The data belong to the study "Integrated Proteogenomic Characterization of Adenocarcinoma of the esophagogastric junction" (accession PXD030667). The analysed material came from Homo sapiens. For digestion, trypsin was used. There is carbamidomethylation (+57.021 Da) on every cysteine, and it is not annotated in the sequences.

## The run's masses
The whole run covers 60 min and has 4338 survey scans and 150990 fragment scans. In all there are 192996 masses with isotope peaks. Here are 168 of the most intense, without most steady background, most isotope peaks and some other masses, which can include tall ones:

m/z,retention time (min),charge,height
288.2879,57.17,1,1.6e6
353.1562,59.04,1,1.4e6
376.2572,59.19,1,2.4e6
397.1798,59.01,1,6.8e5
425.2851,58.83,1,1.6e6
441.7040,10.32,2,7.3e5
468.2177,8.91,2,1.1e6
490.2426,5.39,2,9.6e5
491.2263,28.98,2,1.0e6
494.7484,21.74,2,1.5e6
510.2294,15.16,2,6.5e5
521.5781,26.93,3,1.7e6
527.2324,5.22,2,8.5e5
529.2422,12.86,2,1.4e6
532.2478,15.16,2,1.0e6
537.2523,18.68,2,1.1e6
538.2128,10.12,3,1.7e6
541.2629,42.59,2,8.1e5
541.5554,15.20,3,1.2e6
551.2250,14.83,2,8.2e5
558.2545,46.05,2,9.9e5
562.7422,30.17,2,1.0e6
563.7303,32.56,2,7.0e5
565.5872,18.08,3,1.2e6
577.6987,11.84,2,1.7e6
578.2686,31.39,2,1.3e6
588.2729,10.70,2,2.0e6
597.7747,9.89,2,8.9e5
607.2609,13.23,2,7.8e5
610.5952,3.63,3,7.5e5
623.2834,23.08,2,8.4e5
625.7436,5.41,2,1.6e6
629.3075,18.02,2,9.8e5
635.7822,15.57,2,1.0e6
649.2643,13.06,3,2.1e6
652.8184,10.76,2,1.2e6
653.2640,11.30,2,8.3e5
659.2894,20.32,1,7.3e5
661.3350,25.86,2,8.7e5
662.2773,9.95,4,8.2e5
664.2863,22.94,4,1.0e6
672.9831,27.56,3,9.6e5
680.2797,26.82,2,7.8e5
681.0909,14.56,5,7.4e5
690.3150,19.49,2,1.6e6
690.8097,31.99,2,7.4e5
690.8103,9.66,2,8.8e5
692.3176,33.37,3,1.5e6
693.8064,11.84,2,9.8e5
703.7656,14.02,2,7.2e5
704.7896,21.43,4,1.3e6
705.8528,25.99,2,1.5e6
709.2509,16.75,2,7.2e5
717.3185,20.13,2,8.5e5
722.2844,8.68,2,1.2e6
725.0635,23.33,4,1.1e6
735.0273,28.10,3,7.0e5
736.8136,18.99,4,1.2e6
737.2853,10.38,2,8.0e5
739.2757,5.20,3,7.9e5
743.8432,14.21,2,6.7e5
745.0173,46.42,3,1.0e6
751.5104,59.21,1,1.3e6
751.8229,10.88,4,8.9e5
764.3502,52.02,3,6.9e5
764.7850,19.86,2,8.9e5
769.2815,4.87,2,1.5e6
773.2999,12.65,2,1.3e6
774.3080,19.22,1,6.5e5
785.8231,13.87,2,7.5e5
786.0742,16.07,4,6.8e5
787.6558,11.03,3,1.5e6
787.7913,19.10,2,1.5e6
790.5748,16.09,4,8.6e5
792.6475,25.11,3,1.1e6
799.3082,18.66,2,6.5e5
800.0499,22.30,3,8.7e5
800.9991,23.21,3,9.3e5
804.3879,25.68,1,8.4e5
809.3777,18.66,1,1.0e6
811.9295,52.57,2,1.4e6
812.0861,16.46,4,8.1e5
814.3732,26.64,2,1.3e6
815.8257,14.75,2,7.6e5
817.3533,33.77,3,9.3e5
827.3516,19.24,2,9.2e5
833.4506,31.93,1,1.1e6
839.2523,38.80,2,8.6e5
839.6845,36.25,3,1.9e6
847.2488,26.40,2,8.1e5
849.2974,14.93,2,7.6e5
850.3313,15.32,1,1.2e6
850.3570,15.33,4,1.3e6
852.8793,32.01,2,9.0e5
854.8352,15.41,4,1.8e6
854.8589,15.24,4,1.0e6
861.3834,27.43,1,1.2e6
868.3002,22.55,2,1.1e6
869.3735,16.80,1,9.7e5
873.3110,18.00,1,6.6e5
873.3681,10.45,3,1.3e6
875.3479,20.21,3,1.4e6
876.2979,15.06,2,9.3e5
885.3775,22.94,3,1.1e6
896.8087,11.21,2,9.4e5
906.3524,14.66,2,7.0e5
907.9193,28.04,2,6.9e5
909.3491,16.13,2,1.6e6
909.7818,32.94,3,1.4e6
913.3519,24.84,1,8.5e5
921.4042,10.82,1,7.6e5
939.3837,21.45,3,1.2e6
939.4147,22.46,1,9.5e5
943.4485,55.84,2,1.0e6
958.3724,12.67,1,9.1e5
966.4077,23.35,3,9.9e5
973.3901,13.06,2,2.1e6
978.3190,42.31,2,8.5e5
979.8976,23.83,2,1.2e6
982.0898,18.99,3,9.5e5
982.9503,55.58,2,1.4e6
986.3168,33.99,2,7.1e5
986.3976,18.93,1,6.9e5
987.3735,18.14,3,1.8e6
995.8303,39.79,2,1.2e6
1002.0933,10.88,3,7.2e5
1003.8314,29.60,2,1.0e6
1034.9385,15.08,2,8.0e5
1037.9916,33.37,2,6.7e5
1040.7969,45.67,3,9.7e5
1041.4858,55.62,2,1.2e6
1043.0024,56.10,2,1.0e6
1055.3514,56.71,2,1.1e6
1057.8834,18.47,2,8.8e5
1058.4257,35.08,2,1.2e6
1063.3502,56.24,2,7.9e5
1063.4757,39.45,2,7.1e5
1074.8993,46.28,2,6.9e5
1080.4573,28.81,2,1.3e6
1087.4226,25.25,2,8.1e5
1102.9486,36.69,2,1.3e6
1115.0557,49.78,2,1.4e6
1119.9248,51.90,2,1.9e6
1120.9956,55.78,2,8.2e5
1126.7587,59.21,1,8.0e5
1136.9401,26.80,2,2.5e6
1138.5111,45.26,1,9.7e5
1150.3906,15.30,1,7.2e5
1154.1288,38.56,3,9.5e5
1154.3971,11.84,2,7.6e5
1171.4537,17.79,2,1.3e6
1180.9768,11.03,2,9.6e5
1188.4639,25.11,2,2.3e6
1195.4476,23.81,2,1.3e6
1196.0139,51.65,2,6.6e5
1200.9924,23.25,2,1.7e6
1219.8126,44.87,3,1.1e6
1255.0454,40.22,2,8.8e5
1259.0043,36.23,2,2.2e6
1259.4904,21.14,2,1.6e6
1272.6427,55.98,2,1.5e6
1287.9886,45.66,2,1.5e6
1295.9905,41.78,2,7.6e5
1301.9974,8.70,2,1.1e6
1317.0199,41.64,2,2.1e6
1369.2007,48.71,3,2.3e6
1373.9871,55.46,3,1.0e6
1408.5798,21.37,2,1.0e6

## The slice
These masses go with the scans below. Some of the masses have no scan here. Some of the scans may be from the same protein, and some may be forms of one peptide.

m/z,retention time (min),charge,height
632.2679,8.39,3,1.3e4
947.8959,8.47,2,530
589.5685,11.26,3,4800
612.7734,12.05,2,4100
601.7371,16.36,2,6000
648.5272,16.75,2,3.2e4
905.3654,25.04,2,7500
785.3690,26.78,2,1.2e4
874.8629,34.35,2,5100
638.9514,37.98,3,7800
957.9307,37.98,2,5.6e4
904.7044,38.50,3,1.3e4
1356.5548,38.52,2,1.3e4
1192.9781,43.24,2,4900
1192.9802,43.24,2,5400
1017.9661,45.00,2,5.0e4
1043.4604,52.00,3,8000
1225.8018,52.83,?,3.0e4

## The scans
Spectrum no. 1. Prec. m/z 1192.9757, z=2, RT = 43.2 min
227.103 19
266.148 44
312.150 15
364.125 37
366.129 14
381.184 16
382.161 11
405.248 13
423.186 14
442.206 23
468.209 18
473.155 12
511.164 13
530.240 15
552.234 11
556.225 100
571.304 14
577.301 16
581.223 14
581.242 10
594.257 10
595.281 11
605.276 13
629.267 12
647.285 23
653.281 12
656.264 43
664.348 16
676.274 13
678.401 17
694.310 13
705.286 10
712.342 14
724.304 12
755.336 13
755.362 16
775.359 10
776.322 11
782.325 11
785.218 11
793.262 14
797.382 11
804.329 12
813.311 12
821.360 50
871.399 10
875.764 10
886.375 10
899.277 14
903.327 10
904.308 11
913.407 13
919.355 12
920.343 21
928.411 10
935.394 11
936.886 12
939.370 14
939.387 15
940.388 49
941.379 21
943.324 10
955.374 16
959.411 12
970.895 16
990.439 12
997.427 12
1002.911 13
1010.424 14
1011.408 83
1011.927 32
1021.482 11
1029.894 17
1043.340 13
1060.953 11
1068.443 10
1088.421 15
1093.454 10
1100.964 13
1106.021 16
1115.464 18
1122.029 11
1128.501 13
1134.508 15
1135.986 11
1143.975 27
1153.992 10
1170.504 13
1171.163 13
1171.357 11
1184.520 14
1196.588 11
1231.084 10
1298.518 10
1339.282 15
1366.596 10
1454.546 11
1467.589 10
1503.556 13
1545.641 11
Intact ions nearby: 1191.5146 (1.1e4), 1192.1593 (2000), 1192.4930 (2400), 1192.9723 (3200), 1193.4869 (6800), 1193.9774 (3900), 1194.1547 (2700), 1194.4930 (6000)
Assigned peaks:
| m/z | ion |
|---|---|
| 656.264 | y5 |
| 939.387 | y8 +PGE |
| 1068.443 | y9 +E |
| 1298.518 | y11 +TE |
| 1011.408 | y18++ |
| 1060.953 | y19++ +V |
| 364.125 | b3 +S[Phospho]PV |
| 804.329 | b7 |
| 919.355 | b8 +D |
| 676.274 | y12-H2O++ |
| 782.325 | y14-H2O++ |
| 1002.911 | y18-NH3++ |
| 1100.964 | y20-NH3++ |
| 266.148 | b3-H3PO4 |
| 577.301 | b6-H3PO4 |
| 821.360 | b8-H3PO4 |
| 776.322 | a7 |
| 1143.975 | p-H3PO4++ |
| 556.225 | int(PDVED) |
| 653.281 | int(PDVEDP) |
Sequences that fit:
  S[Phospho]PVPDVEDPATEEPGESFCDK - very likely, 90%
Protein: Interleukin-32 (IL32, P24001)

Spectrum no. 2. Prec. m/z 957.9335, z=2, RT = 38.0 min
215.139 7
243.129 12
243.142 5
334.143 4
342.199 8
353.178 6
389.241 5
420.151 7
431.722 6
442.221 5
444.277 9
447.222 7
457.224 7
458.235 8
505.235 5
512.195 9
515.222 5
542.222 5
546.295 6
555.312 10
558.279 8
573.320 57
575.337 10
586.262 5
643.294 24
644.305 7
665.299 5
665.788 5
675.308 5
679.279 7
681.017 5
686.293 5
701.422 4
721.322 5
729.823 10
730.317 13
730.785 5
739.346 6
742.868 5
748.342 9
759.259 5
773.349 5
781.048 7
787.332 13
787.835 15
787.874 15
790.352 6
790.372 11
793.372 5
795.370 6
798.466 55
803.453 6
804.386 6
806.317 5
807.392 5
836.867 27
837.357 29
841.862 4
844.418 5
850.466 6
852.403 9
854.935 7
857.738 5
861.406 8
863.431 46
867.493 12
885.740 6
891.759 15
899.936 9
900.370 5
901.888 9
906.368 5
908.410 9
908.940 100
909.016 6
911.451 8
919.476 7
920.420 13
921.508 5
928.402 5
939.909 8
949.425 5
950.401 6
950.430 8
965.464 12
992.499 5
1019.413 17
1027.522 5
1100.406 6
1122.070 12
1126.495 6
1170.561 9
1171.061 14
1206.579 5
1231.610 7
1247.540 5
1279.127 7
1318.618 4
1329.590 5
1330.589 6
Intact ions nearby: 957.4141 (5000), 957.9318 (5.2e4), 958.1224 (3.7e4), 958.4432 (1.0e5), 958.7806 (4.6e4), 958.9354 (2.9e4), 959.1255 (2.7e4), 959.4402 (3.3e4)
Assigned peaks:
| m/z | ion |
|---|---|
| 389.241 | y3 +EIK |
| 573.320 | y5 +PS |
| 701.422 | y6 +K |
| 798.466 | y7 +P |
| 965.464 | y8 +S[Phospho] |
| 1329.590 | y11 +GFC |
| 665.299 | y11++ |
| 729.823 | y12++ +E |
| 787.332 | y13++ +D |
| 836.867 | y14++ +V |
| 243.129 | b2 +IE |
| 342.199 | b3 +V |
| 457.224 | b4 +D |
| 586.262 | b5 +E |
| 643.294 | b6 +G |
| 790.352 | b7 +F |
| 950.401 | b8 +C |
| 555.312 | y5-H2O |
| 867.493 | y8-H3PO4 |
| 1027.522 | y9-H3PO4 |
| 1231.610 | y11-H3PO4 |
| 787.874 | y14-H3PO4++ |
| 852.403 | y15-H3PO4++ |
| 1019.413 | b9-H3PO4 |
| 215.139 | a2 |
| 558.279 | a5 |
| 908.940 | p-H3PO4++ |
| 949.425 | p-NH3++ |
| 787.835 | y13++ iso1 |
| 1330.589 | y11 iso1 |
Sequences that fit:
  IEVDEGFCS[Phospho]PKPSEIK - near certain, 99%
Protein: Mediator of RNA polymerase II transcription subunit 13 (MED13, Q9UHV7)

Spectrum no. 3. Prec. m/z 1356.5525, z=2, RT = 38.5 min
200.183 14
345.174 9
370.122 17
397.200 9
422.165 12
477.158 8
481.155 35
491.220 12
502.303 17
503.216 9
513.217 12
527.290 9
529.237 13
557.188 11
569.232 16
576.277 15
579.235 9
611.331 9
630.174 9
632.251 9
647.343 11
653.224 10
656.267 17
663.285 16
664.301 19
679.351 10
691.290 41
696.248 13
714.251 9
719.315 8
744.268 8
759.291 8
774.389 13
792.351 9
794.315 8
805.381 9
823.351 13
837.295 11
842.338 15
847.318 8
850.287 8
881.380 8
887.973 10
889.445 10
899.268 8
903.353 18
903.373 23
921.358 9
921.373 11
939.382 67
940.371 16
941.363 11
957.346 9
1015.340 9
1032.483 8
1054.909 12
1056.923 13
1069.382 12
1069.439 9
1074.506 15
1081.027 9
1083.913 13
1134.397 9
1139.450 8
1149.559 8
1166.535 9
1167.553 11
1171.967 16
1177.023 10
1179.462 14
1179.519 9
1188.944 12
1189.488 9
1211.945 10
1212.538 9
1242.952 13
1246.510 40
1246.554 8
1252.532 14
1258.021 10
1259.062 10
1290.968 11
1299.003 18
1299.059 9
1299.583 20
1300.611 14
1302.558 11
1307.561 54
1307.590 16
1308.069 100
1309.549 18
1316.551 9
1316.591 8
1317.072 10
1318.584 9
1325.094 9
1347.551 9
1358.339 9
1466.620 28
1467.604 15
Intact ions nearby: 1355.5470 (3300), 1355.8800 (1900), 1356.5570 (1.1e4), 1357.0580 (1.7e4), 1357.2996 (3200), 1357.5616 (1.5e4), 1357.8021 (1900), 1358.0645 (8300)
Against scan 1, the neutral mass is about 327.15 Da heavier. Shared peaks include that scan's y5 and y8. Shifted by that mass: that scan's b3 to 691.290 (b6 here), b8 to 1246.510 (b11 here).
Assigned peaks:
| m/z | ion |
|---|---|
| 422.165 | y3 +CDK |
| 569.232 | y4 +F |
| 656.267 | y5 +S |
| 842.338 | y7 +GE |
| 939.382 | y8 +P |
| 1466.620 | y13 |
| 691.290 | b6 |
| 903.373 | b8 +PD |
| 1246.510 | b11 +VED |
| 921.373 | y8-H2O |
| 1179.462 | y10-H2O |
| 847.318 | y15-NH3++ |
| 397.200 | b4-H3PO4 |
| 477.158 | b4-H2O |
| 805.381 | b8-H3PO4 |
| 663.285 | b12-H2O++ |
| 1177.023 | b22-H3PO4++ |
| 1307.561 | p-H3PO4++ |
| 1347.551 | p-H2O++ |
| 1308.069 | p-H3PO4++ iso1 |
Sequences that fit:
  GNRS[Phospho]PVPDVEDPATEEPGESFCDK - very likely, 90%
Protein: Interleukin-32 (IL32, P24001)

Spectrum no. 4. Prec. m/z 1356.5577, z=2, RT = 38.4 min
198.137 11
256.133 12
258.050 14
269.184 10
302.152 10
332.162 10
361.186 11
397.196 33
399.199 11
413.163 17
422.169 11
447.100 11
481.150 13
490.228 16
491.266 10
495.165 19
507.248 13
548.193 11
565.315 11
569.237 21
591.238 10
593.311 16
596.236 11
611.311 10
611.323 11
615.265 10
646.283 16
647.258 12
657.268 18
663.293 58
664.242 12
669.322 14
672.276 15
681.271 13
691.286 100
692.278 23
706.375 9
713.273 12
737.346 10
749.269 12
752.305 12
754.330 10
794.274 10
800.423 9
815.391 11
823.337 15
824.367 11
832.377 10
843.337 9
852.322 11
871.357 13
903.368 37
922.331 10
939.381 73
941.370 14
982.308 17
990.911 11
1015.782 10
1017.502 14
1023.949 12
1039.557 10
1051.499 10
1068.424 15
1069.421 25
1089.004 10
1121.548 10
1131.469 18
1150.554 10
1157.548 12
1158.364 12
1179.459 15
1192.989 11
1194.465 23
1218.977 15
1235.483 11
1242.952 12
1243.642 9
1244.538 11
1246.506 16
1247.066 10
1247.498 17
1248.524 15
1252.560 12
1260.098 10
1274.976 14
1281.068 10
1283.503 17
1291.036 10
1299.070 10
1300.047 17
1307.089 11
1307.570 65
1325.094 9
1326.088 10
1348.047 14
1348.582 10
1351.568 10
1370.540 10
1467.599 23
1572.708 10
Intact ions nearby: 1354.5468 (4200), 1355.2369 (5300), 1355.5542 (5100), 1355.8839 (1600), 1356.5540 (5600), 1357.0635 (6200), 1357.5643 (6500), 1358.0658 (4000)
The same precursor as scan 3 and at about the same time. Shared peaks include that scan's b6, b8, b11, y3, y4 and y8.
Assigned peaks:
| m/z | ion |
|---|---|
| 422.169 | y3 +CDK |
| 569.237 | y4 +F |
| 939.381 | y8 |
| 1068.424 | y9 +E |
| 495.165 | b4 |
| 691.286 | b6 +PV |
| 903.368 | b8 +PD |
| 1131.469 | b10 +VE |
| 1246.506 | b11 +D |
| 672.276 | b12++ +P |
| 1283.503 | b23++ |
| 1179.459 | y10-H2O |
| 397.196 | b4-H3PO4 |
| 593.311 | b6-H3PO4 |
| 1274.976 | b23-NH3++ |
| 663.293 | a6 |
| 1307.570 | p-H3PO4++ |
| 1348.047 | p-NH3++ |
| 413.163 | int(EDPA) |
| 1247.498 | b11 iso1 |
Sequences that fit:
  GNRS[Phospho]PVPDVEDPATEEPGESFCDK - near certain, 99%
Protein: Interleukin-32 (IL32, P24001)

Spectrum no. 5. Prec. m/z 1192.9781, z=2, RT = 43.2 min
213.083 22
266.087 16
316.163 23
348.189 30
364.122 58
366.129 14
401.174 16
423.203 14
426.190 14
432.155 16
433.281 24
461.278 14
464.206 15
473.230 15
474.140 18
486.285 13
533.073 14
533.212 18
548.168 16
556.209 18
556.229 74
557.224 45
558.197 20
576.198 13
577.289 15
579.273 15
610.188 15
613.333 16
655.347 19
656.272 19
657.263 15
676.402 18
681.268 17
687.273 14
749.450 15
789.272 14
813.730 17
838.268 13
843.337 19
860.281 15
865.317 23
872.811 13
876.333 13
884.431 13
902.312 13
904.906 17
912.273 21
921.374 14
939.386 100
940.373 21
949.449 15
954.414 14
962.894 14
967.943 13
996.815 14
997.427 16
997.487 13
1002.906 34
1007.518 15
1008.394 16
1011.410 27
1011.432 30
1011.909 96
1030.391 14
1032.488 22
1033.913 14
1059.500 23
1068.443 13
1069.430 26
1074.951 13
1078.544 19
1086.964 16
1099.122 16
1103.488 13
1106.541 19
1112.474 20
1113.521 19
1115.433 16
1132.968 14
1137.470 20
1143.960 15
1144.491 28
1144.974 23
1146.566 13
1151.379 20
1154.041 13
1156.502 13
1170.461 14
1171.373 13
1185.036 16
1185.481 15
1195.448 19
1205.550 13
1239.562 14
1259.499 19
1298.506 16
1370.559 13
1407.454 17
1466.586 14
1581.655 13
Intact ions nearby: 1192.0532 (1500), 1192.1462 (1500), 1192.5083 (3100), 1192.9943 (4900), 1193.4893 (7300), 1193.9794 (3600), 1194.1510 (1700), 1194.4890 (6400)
Same precursor as scan 1 and at about the same time. The peaks in common include scan 1's b3, y5, y8, y9, y11 and y18++.
Assigned peaks:
| m/z | ion |
|---|---|
| 656.272 | y5 |
| 939.386 | y8 +PGE |
| 1068.443 | y9 +E |
| 1298.506 | y11 +TE |
| 1466.586 | y13 +PA |
| 1581.655 | y14 +D |
| 962.894 | y17++ +DVE |
| 1011.410 | y18++ +P |
| 364.122 | b3 +S[Phospho]PV |
| 576.198 | b5 +PD |
| 921.374 | y8-H2O |
| 1002.906 | y18-NH3++ |
| 558.197 | b5-H2O |
| 577.289 | b6-H3PO4 |
| 657.263 | b6-H2O |
| 1069.430 | b10-H2O |
| 1170.461 | b11-H2O |
Sequences that fit:
  S[Phospho]PVPDVEDPATEEPGESFCDK - near certain, 99%
Protein: Interleukin-32 (IL32, P24001)

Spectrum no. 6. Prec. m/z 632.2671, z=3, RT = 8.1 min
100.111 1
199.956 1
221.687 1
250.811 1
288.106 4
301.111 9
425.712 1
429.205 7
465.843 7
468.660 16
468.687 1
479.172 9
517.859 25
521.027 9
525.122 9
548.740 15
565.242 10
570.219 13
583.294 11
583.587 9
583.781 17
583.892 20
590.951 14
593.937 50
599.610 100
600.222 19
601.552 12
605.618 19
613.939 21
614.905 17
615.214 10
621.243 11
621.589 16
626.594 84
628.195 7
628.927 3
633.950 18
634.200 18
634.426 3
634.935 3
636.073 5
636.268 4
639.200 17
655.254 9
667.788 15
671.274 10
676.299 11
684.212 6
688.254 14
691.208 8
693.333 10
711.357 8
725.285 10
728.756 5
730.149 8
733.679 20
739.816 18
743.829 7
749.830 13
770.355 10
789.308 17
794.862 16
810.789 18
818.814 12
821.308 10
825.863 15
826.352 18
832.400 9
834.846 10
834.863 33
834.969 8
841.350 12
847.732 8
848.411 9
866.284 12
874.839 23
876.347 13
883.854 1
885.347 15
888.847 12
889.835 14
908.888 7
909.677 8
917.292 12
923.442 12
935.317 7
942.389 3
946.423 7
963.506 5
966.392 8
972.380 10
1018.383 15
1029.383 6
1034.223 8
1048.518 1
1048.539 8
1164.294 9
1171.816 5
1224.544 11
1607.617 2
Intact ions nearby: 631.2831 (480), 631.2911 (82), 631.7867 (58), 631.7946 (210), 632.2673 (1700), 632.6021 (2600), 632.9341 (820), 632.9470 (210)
Assigned peaks:
| m/z | ion |
|---|---|
| 583.294 | y5 |
| 711.357 | y6 +Q |
| 848.411 | y7 +H |
| 1048.518 | y9 +SI |
| 883.854 | y15++ |
| 684.212 | b6 |
| 725.285 | b12++ |
| 789.308 | b13++ +Q |
| 874.839 | b15++ +GN |
| 429.205 | y4-NH3 |
| 834.863 | y15-H3PO4++ |
| 917.292 | b8-NH3 |
| 1029.383 | b9-H2O |
| 676.299 | b12-H3PO4++ |
| 825.863 | b15-H3PO4++ |
| 599.610 | p-H3PO4+++ |
| 626.594 | p-NH3+++ |
Sequences that fit:
  KNS[Phospho]GCGYSIHQHQGNK - very likely, 85%
  KNSGCGY[Phospho]SIHQHQGNK - long shot, 10%
Same sequence; the site is what is uncertain.
Protein: Arf-GAP with SH3 domain, ANK repeat and PH domain-containing protein 3 (ASAP3, Q8TDY4)

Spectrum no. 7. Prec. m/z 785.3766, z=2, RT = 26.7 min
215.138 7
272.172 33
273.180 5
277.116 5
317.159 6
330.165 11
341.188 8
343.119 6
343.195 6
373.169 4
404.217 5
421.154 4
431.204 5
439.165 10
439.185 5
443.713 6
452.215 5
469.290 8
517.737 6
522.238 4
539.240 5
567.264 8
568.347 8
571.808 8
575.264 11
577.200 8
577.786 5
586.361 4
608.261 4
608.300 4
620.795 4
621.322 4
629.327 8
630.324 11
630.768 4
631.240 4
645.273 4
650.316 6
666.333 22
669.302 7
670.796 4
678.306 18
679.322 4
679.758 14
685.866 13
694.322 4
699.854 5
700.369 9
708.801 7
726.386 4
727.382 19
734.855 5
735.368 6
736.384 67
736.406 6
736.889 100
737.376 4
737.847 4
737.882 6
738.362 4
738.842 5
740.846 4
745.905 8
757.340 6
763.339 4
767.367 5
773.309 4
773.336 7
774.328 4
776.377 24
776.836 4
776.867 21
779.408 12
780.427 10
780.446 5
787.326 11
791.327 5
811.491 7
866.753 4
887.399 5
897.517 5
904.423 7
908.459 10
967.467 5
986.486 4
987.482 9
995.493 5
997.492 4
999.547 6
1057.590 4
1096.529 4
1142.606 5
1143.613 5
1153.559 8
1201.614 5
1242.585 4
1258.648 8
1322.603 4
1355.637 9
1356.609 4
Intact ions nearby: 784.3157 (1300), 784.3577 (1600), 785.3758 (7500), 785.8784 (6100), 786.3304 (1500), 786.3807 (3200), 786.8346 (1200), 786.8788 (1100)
Assigned peaks:
| m/z | ion |
|---|---|
| 272.172 | y2 +PR |
| 439.165 | y3 +S[Phospho] |
| 567.264 | y4 +K |
| 666.333 | y5 +V |
| 779.408 | y6 +I |
| 908.459 | y7 +E |
| 995.493 | y8 +S |
| 1096.529 | y9 +T |
| 1153.559 | y10 +G |
| 620.795 | y11++ +S |
| 1355.637 | y12 +D |
| 678.306 | y12++ |
| 734.855 | y13++ +L |
| 215.138 | b2 +TL |
| 330.165 | b3 +D |
| 575.264 | b6 +SGT |
| 791.327 | b8 +SE |
| 904.423 | b9 +I |
| 341.188 | y3-H3PO4 |
| 421.154 | y3-H2O |
| 469.290 | y4-H3PO4 |
| 568.347 | y5-H3PO4 |
| 897.517 | y8-H3PO4 |
| 1142.606 | y11-H3PO4 |
| 571.808 | y11-H3PO4++ |
| 629.327 | y12-H3PO4++ |
| 669.302 | y12-H2O++ |
| 685.866 | y13-H3PO4++ |
| 773.336 | b8-H2O |
| 736.384 | p-H3PO4++ |
| 776.377 | p-H2O++ |
| 776.867 | p-NH3++ |
| 373.169 | int(LDSG) |
| 736.889 | p-H3PO4++ iso1 |
| 1143.613 | y11-H3PO4 iso1 |
Sequences that fit:
  TLDSGTSEIVKS[Phospho]PR - near certain, 99%
Protein: ESF1 homolog (ESF1, Q9H501)

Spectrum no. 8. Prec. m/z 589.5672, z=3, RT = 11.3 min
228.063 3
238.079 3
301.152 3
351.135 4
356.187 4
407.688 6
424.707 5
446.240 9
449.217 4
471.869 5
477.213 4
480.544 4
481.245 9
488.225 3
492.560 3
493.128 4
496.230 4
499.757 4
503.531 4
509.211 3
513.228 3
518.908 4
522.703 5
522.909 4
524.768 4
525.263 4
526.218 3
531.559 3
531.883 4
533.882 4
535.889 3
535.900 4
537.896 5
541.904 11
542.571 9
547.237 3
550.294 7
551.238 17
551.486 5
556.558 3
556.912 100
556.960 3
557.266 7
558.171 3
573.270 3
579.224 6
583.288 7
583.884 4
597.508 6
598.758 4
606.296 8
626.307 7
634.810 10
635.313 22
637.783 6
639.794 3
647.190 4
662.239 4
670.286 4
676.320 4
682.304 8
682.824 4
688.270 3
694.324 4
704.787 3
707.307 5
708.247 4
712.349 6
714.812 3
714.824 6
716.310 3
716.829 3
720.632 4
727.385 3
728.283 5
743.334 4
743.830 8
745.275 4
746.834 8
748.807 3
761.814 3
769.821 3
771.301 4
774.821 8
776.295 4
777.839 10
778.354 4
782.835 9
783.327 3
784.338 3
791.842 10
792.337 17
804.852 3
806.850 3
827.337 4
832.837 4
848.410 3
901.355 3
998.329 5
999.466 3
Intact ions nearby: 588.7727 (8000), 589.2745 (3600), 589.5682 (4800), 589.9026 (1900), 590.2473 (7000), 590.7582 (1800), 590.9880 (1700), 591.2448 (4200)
Assigned peaks:
| m/z | ion |
|---|---|
| 446.240 | y4 |
| 583.288 | y5 +H |
| 848.410 | y7 +HQ |
| 424.707 | y7++ |
| 481.245 | y8++ +I |
| 524.768 | y9++ +S |
| 606.296 | y10++ +Y |
| 634.810 | y11++ +G |
| 714.824 | y12++ +C |
| 743.334 | y13++ +G |
| 301.152 | y3-NH3 |
| 694.324 | y6-NH3 |
| 626.307 | y11-NH3++ |
| 777.839 | y14-H3PO4++ |
| 708.247 | b7-H3PO4 |
| 704.787 | b13-H3PO4++ |
| 745.275 | b13-NH3++ |
| 761.814 | b14-H3PO4++ |
| 556.912 | p-H3PO4+++ |
Sequences that fit:
  NS[Phospho]GCGYSIHQHQGNK - near certain, 99%
Protein: Arf-GAP with SH3 domain, ANK repeat and PH domain-containing protein 3 (ASAP3, Q8TDY4)

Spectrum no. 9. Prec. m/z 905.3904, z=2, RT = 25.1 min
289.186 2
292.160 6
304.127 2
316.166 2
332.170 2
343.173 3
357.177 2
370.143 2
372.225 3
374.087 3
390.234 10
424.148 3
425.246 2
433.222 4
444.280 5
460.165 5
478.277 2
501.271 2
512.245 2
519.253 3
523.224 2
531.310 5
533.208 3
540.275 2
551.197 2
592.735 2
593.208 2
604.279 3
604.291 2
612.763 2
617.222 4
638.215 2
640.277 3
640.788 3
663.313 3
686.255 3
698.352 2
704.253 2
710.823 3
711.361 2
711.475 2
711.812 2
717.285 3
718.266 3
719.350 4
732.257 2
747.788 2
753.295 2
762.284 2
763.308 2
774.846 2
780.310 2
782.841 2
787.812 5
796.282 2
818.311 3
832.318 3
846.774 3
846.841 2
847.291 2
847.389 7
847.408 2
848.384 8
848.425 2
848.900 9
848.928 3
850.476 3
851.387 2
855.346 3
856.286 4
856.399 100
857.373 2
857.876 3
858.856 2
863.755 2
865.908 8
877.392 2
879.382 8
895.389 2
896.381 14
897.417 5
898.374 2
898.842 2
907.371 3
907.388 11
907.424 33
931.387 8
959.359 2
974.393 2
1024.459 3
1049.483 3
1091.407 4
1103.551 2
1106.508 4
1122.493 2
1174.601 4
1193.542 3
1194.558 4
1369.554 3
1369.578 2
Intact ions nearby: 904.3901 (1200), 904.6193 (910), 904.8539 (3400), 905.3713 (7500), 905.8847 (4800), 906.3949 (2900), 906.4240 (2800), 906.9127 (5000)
Assigned peaks:
| m/z | ion |
|---|---|
| 289.186 | y3 +AAK |
| 390.234 | y4 +T |
| 719.350 | y7 +EEA |
| 879.382 | y8 +C |
| 1049.483 | y10 +GL |
| 1106.508 | y11 +G |
| 1193.542 | y12 +S |
| 640.788 | y13++ +S |
| 292.160 | b2 +KY |
| 617.222 | b5 +S[Phospho]AS |
| 704.253 | b6 +S |
| 818.311 | b8 +GG |
| 931.387 | b9 +L |
| 1091.407 | b10 +C |
| 832.318 | b16++ |
| 372.225 | y4-H2O |
| 710.823 | y15-H3PO4++ |
| 519.253 | b5-H3PO4 |
| 686.255 | b6-H2O |
| 663.313 | b7-H3PO4 |
| 1122.493 | b11-H3PO4 |
| 787.812 | b15-H2O++ |
| 856.399 | p-H3PO4++ |
| 896.381 | p-H2O++ |
Sequences that fit:
  KYS[Phospho]ASSGGLCEEATAAK - likely, 75%
  KYSAS[Phospho]SGGLCEEATAAK - long shot, 20%
Same sequence; the site is what is uncertain.
Protein: Mediator of RNA polymerase II transcription subunit 13 (MED13, Q9UHV7)

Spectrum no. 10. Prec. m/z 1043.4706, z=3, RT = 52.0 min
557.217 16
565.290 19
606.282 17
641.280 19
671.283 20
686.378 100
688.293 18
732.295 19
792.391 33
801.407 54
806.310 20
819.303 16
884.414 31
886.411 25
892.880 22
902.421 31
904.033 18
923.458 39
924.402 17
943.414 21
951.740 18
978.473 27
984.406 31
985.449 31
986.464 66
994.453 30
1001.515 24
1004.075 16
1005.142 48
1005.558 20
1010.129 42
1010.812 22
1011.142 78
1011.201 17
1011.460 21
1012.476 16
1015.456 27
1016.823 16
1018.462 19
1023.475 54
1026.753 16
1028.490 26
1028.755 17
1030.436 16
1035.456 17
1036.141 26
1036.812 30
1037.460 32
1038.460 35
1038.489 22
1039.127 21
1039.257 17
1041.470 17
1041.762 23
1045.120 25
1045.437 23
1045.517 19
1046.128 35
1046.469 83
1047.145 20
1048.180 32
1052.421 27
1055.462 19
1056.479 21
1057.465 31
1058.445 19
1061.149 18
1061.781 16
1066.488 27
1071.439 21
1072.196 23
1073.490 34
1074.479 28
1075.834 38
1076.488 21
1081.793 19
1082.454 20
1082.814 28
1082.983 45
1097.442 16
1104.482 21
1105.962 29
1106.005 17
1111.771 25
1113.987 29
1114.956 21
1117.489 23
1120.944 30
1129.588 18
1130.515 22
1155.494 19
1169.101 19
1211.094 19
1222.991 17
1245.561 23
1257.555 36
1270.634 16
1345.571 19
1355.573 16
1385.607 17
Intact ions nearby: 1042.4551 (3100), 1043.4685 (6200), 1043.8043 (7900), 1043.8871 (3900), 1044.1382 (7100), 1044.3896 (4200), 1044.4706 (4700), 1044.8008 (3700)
Assigned peaks:
| m/z | ion |
|---|---|
| 686.378 | y6 |
| 801.407 | y7 +D |
| 1001.515 | y9 +TV |
| 1129.588 | y10 +Q |
| 565.290 | y10++ |
| 792.391 | y14++ |
| 1023.475 | y18++ |
| 1113.987 | y19++ +T[Phospho] |
| 688.293 | b7 |
| 902.421 | b9 +TL |
| 884.414 | b9-H2O |
| 985.449 | b10-H3PO4 |
| 1010.812 | p-H3PO4+++ |
| 1037.460 | p-H2O+++ |
Sequences that fit:
  DPAMSSVTLT[Phospho]PPTS[Phospho]PEEVQTVDPQSVQK - toss-up, 60%
  DPAMSSVTLT[Phospho]PPT[Phospho]SPEEVQTVDPQSVQK - long shot, 15%
  DPAMSSVT[Phospho]LTPPTS[Phospho]PEEVQTVDPQSVQK - long shot, 5%
Same sequence; the site is what is uncertain.
Protein: Mediator of RNA polymerase II transcription subunit 13 (MED13, Q9UHV7), if the peptide is right

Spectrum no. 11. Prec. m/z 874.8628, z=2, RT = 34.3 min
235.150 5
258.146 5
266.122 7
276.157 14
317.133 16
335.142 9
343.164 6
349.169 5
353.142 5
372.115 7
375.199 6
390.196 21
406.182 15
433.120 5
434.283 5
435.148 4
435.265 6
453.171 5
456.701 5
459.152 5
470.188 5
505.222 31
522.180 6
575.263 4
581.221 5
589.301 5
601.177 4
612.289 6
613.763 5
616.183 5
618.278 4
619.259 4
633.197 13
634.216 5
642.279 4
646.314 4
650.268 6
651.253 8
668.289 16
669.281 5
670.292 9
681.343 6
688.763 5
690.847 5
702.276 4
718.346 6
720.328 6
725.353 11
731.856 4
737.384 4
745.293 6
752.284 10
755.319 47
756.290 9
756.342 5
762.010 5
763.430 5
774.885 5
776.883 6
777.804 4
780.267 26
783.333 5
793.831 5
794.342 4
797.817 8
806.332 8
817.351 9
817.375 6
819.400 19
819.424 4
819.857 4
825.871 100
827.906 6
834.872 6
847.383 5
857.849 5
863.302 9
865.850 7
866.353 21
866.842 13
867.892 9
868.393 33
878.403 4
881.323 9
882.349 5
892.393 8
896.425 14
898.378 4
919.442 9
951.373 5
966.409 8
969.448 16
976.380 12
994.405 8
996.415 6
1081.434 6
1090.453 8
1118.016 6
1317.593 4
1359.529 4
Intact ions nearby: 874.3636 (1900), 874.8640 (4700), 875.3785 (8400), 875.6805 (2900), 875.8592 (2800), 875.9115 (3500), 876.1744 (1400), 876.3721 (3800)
Assigned peaks:
| m/z | ion |
|---|---|
| 276.157 | y2 +EK |
| 390.196 | y3 +N |
| 505.222 | y4 +D |
| 668.289 | y5 +Y |
| 755.319 | y6 +S |
| 868.393 | y7 +I |
| 969.448 | y8 +T |
| 806.332 | y13++ |
| 266.122 | b2 +HQ |
| 433.120 | b3 +S[Phospho] |
| 633.197 | b5 +AE |
| 780.267 | b6 +F |
| 881.323 | b7 +T |
| 994.405 | b8 +I |
| 1081.434 | b9 +S |
| 1359.529 | b11 +YD |
| 258.146 | y2-H2O |
| 650.268 | y5-H2O |
| 651.253 | y5-NH3 |
| 797.817 | y13-NH3++ |
| 335.142 | b3-H3PO4 |
| 406.182 | b4-H3PO4 |
| 616.183 | b5-NH3 |
| 783.333 | b7-H3PO4 |
| 863.302 | b7-H2O |
| 896.425 | b8-H3PO4 |
| 976.380 | b8-H2O |
| 966.409 | a8 |
| 825.871 | p-H3PO4++ |
| 865.850 | p-H2O++ |
| 866.353 | p-NH3++ |
| 522.180 | int(YDNE) |
Sequences that fit:
  HQS[Phospho]AEFTISYDNEK - near certain, 99%
Protein: Discoidin, CUB and LCCL domain-containing protein 1 (DCBLD1, Q8N8Z6)

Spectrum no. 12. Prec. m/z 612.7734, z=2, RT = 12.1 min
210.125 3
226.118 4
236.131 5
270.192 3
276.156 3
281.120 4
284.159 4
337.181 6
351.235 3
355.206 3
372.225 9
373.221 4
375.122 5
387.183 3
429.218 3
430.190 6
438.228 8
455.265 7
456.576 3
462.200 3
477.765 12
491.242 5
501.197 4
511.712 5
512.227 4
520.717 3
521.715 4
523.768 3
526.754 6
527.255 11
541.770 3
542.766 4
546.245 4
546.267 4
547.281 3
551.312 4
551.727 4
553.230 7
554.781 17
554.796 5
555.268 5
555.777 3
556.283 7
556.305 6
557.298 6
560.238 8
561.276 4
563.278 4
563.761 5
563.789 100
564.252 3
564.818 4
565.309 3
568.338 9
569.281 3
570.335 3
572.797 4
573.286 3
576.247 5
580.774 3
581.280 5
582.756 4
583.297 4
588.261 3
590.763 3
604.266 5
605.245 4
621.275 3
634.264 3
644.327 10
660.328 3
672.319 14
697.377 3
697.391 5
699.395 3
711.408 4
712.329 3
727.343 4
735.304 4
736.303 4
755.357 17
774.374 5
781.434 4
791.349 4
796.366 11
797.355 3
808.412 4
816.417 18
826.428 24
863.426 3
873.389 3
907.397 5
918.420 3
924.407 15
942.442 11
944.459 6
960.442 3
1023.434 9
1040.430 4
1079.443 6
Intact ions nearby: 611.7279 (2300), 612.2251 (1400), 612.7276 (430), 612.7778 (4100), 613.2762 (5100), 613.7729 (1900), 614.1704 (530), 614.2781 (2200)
Assigned peaks:
| m/z | ion |
|---|---|
| 372.225 | y3 +PQK |
| 553.230 | y4 +T[Phospho] |
| 924.407 | y7 +EEL |
| 526.754 | y8++ +K |
| 430.190 | b4 |
| 672.319 | b6 +EL |
| 455.265 | y4-H3PO4 |
| 568.338 | y5-H3PO4 |
| 697.391 | y6-H3PO4 |
| 826.428 | y7-H3PO4 |
| 477.765 | y8-H3PO4++ |
| 755.357 | b7-H3PO4 |
| 644.327 | a6 |
| 563.789 | p-H3PO4++ |
| 604.266 | p-NH3++ |
Sequences that fit:
  GDKEELT[Phospho]PQK - near certain, 99%
Protein: Interleukin-32 (IL32, P24001)

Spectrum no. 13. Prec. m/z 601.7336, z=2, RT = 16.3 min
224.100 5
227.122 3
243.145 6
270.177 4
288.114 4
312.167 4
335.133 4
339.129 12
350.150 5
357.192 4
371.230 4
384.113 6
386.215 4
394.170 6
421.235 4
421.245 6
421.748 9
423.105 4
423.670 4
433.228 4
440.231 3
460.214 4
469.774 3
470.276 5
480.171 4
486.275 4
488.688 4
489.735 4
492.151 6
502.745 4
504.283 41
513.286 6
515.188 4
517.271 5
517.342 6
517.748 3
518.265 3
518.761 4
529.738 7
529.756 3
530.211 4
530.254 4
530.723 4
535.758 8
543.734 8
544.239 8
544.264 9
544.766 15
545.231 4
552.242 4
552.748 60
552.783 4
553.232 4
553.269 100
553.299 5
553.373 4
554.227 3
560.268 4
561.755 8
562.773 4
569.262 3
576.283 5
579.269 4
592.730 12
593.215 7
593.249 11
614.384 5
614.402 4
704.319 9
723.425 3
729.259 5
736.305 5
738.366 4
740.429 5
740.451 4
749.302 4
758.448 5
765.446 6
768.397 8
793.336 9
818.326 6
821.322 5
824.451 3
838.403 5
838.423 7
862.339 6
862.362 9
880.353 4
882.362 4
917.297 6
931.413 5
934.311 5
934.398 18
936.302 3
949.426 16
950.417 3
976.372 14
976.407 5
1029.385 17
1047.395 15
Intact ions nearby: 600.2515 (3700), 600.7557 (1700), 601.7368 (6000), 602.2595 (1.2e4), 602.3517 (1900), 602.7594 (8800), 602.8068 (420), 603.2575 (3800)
Assigned peaks:
| m/z | ion |
|---|---|
| 576.283 | y5 |
| 736.305 | y6 +C |
| 793.336 | y7 +G |
| 243.145 | b2 +KN |
| 934.311 | b8 |
| 1047.395 | b9 +I |
| 312.167 | b3-H3PO4 |
| 749.302 | b7-H3PO4 |
| 949.426 | b9-H3PO4 |
| 1029.385 | b9-H2O |
| 552.748 | p-H3PO4++ |
| 592.730 | p-H2O++ |
Sequences that fit:
  KNS[Phospho]GCGYSIH - near certain, 98%
Protein: Arf-GAP with SH3 domain, ANK repeat and PH domain-containing protein 3 (ASAP3, Q8TDY4)

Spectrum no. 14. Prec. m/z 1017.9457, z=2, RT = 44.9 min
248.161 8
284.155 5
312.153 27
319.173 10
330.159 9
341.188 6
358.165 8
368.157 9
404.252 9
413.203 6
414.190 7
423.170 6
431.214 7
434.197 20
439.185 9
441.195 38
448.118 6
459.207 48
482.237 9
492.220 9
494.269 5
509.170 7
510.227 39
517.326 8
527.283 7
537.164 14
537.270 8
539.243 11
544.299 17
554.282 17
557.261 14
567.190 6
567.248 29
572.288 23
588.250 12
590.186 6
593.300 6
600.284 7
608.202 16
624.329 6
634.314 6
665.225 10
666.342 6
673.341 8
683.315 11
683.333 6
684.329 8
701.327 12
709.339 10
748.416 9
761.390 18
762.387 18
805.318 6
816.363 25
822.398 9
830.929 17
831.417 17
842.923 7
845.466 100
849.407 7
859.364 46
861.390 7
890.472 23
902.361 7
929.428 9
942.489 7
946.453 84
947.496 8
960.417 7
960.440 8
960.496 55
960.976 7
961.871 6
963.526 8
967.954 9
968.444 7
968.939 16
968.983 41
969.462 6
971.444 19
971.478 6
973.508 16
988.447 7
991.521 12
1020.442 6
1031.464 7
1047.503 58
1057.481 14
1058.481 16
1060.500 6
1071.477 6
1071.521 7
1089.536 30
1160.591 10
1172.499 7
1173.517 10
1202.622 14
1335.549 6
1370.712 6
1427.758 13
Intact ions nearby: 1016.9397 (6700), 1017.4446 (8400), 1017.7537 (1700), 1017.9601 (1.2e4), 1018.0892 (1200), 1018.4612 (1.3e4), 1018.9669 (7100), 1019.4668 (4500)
Assigned peaks: -
Sequences that fit: unknown

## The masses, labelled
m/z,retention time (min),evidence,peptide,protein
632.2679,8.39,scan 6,KNS[Phospho]GCGYSIHQHQGNK (site uncertain),ASAP3
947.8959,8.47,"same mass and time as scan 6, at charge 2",KNS[Phospho]GCGYSIHQHQGNK (site uncertain),ASAP3
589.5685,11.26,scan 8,NS[Phospho]GCGYSIHQHQGNK,ASAP3
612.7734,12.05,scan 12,GDKEELT[Phospho]PQK,IL32
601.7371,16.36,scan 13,KNS[Phospho]GCGYSIH,ASAP3
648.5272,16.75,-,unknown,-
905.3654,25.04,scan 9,KYS[Phospho]ASSGGLCEEATAAK (site uncertain),MED13
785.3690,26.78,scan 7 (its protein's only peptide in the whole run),TLDSGTSEIVKS[Phospho]PR,ESF1 (rests on one peptide)
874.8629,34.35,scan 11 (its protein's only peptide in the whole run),HQS[Phospho]AEFTISYDNEK,DCBLD1 (rests on one peptide)
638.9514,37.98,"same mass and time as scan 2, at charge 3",IEVDEGFCS[Phospho]PKPSEIK,MED13
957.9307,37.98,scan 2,IEVDEGFCS[Phospho]PKPSEIK,MED13
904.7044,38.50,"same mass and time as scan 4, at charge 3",GNRS[Phospho]PVPDVEDPATEEPGESFCDK,IL32
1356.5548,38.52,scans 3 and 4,GNRS[Phospho]PVPDVEDPATEEPGESFCDK,IL32
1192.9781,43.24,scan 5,S[Phospho]PVPDVEDPATEEPGESFCDK,IL32
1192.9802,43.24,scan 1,S[Phospho]PVPDVEDPATEEPGESFCDK,IL32
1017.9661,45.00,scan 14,unknown,-
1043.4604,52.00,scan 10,DPAMSSVTLT[Phospho]PPTS[Phospho]PEEVQTVDPQSVQK (uncertain),"MED13, if the peptide is right"
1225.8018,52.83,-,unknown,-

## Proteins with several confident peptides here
- Scans 1, 3, 4, 5 and 12: 3 peptides of Interleukin-32 (IL32, P24001). These scans cover residues 130-153 and 217-226 of its 234 residues.
- Scans 2 and 9: 2 peptides of Mediator of RNA polymerase II transcription subunit 13 (MED13, Q9UHV7). These scans cover residues 393-409 and 882-897 of its 2174 residues. Scan 10 may belong here too.
- Scans 6, 8 and 13: 3 peptides of Arf-GAP with SH3 domain, ANK repeat and PH domain-containing protein 3 (ASAP3, Q8TDY4). These scans cover residues 284-299 of its 903 residues.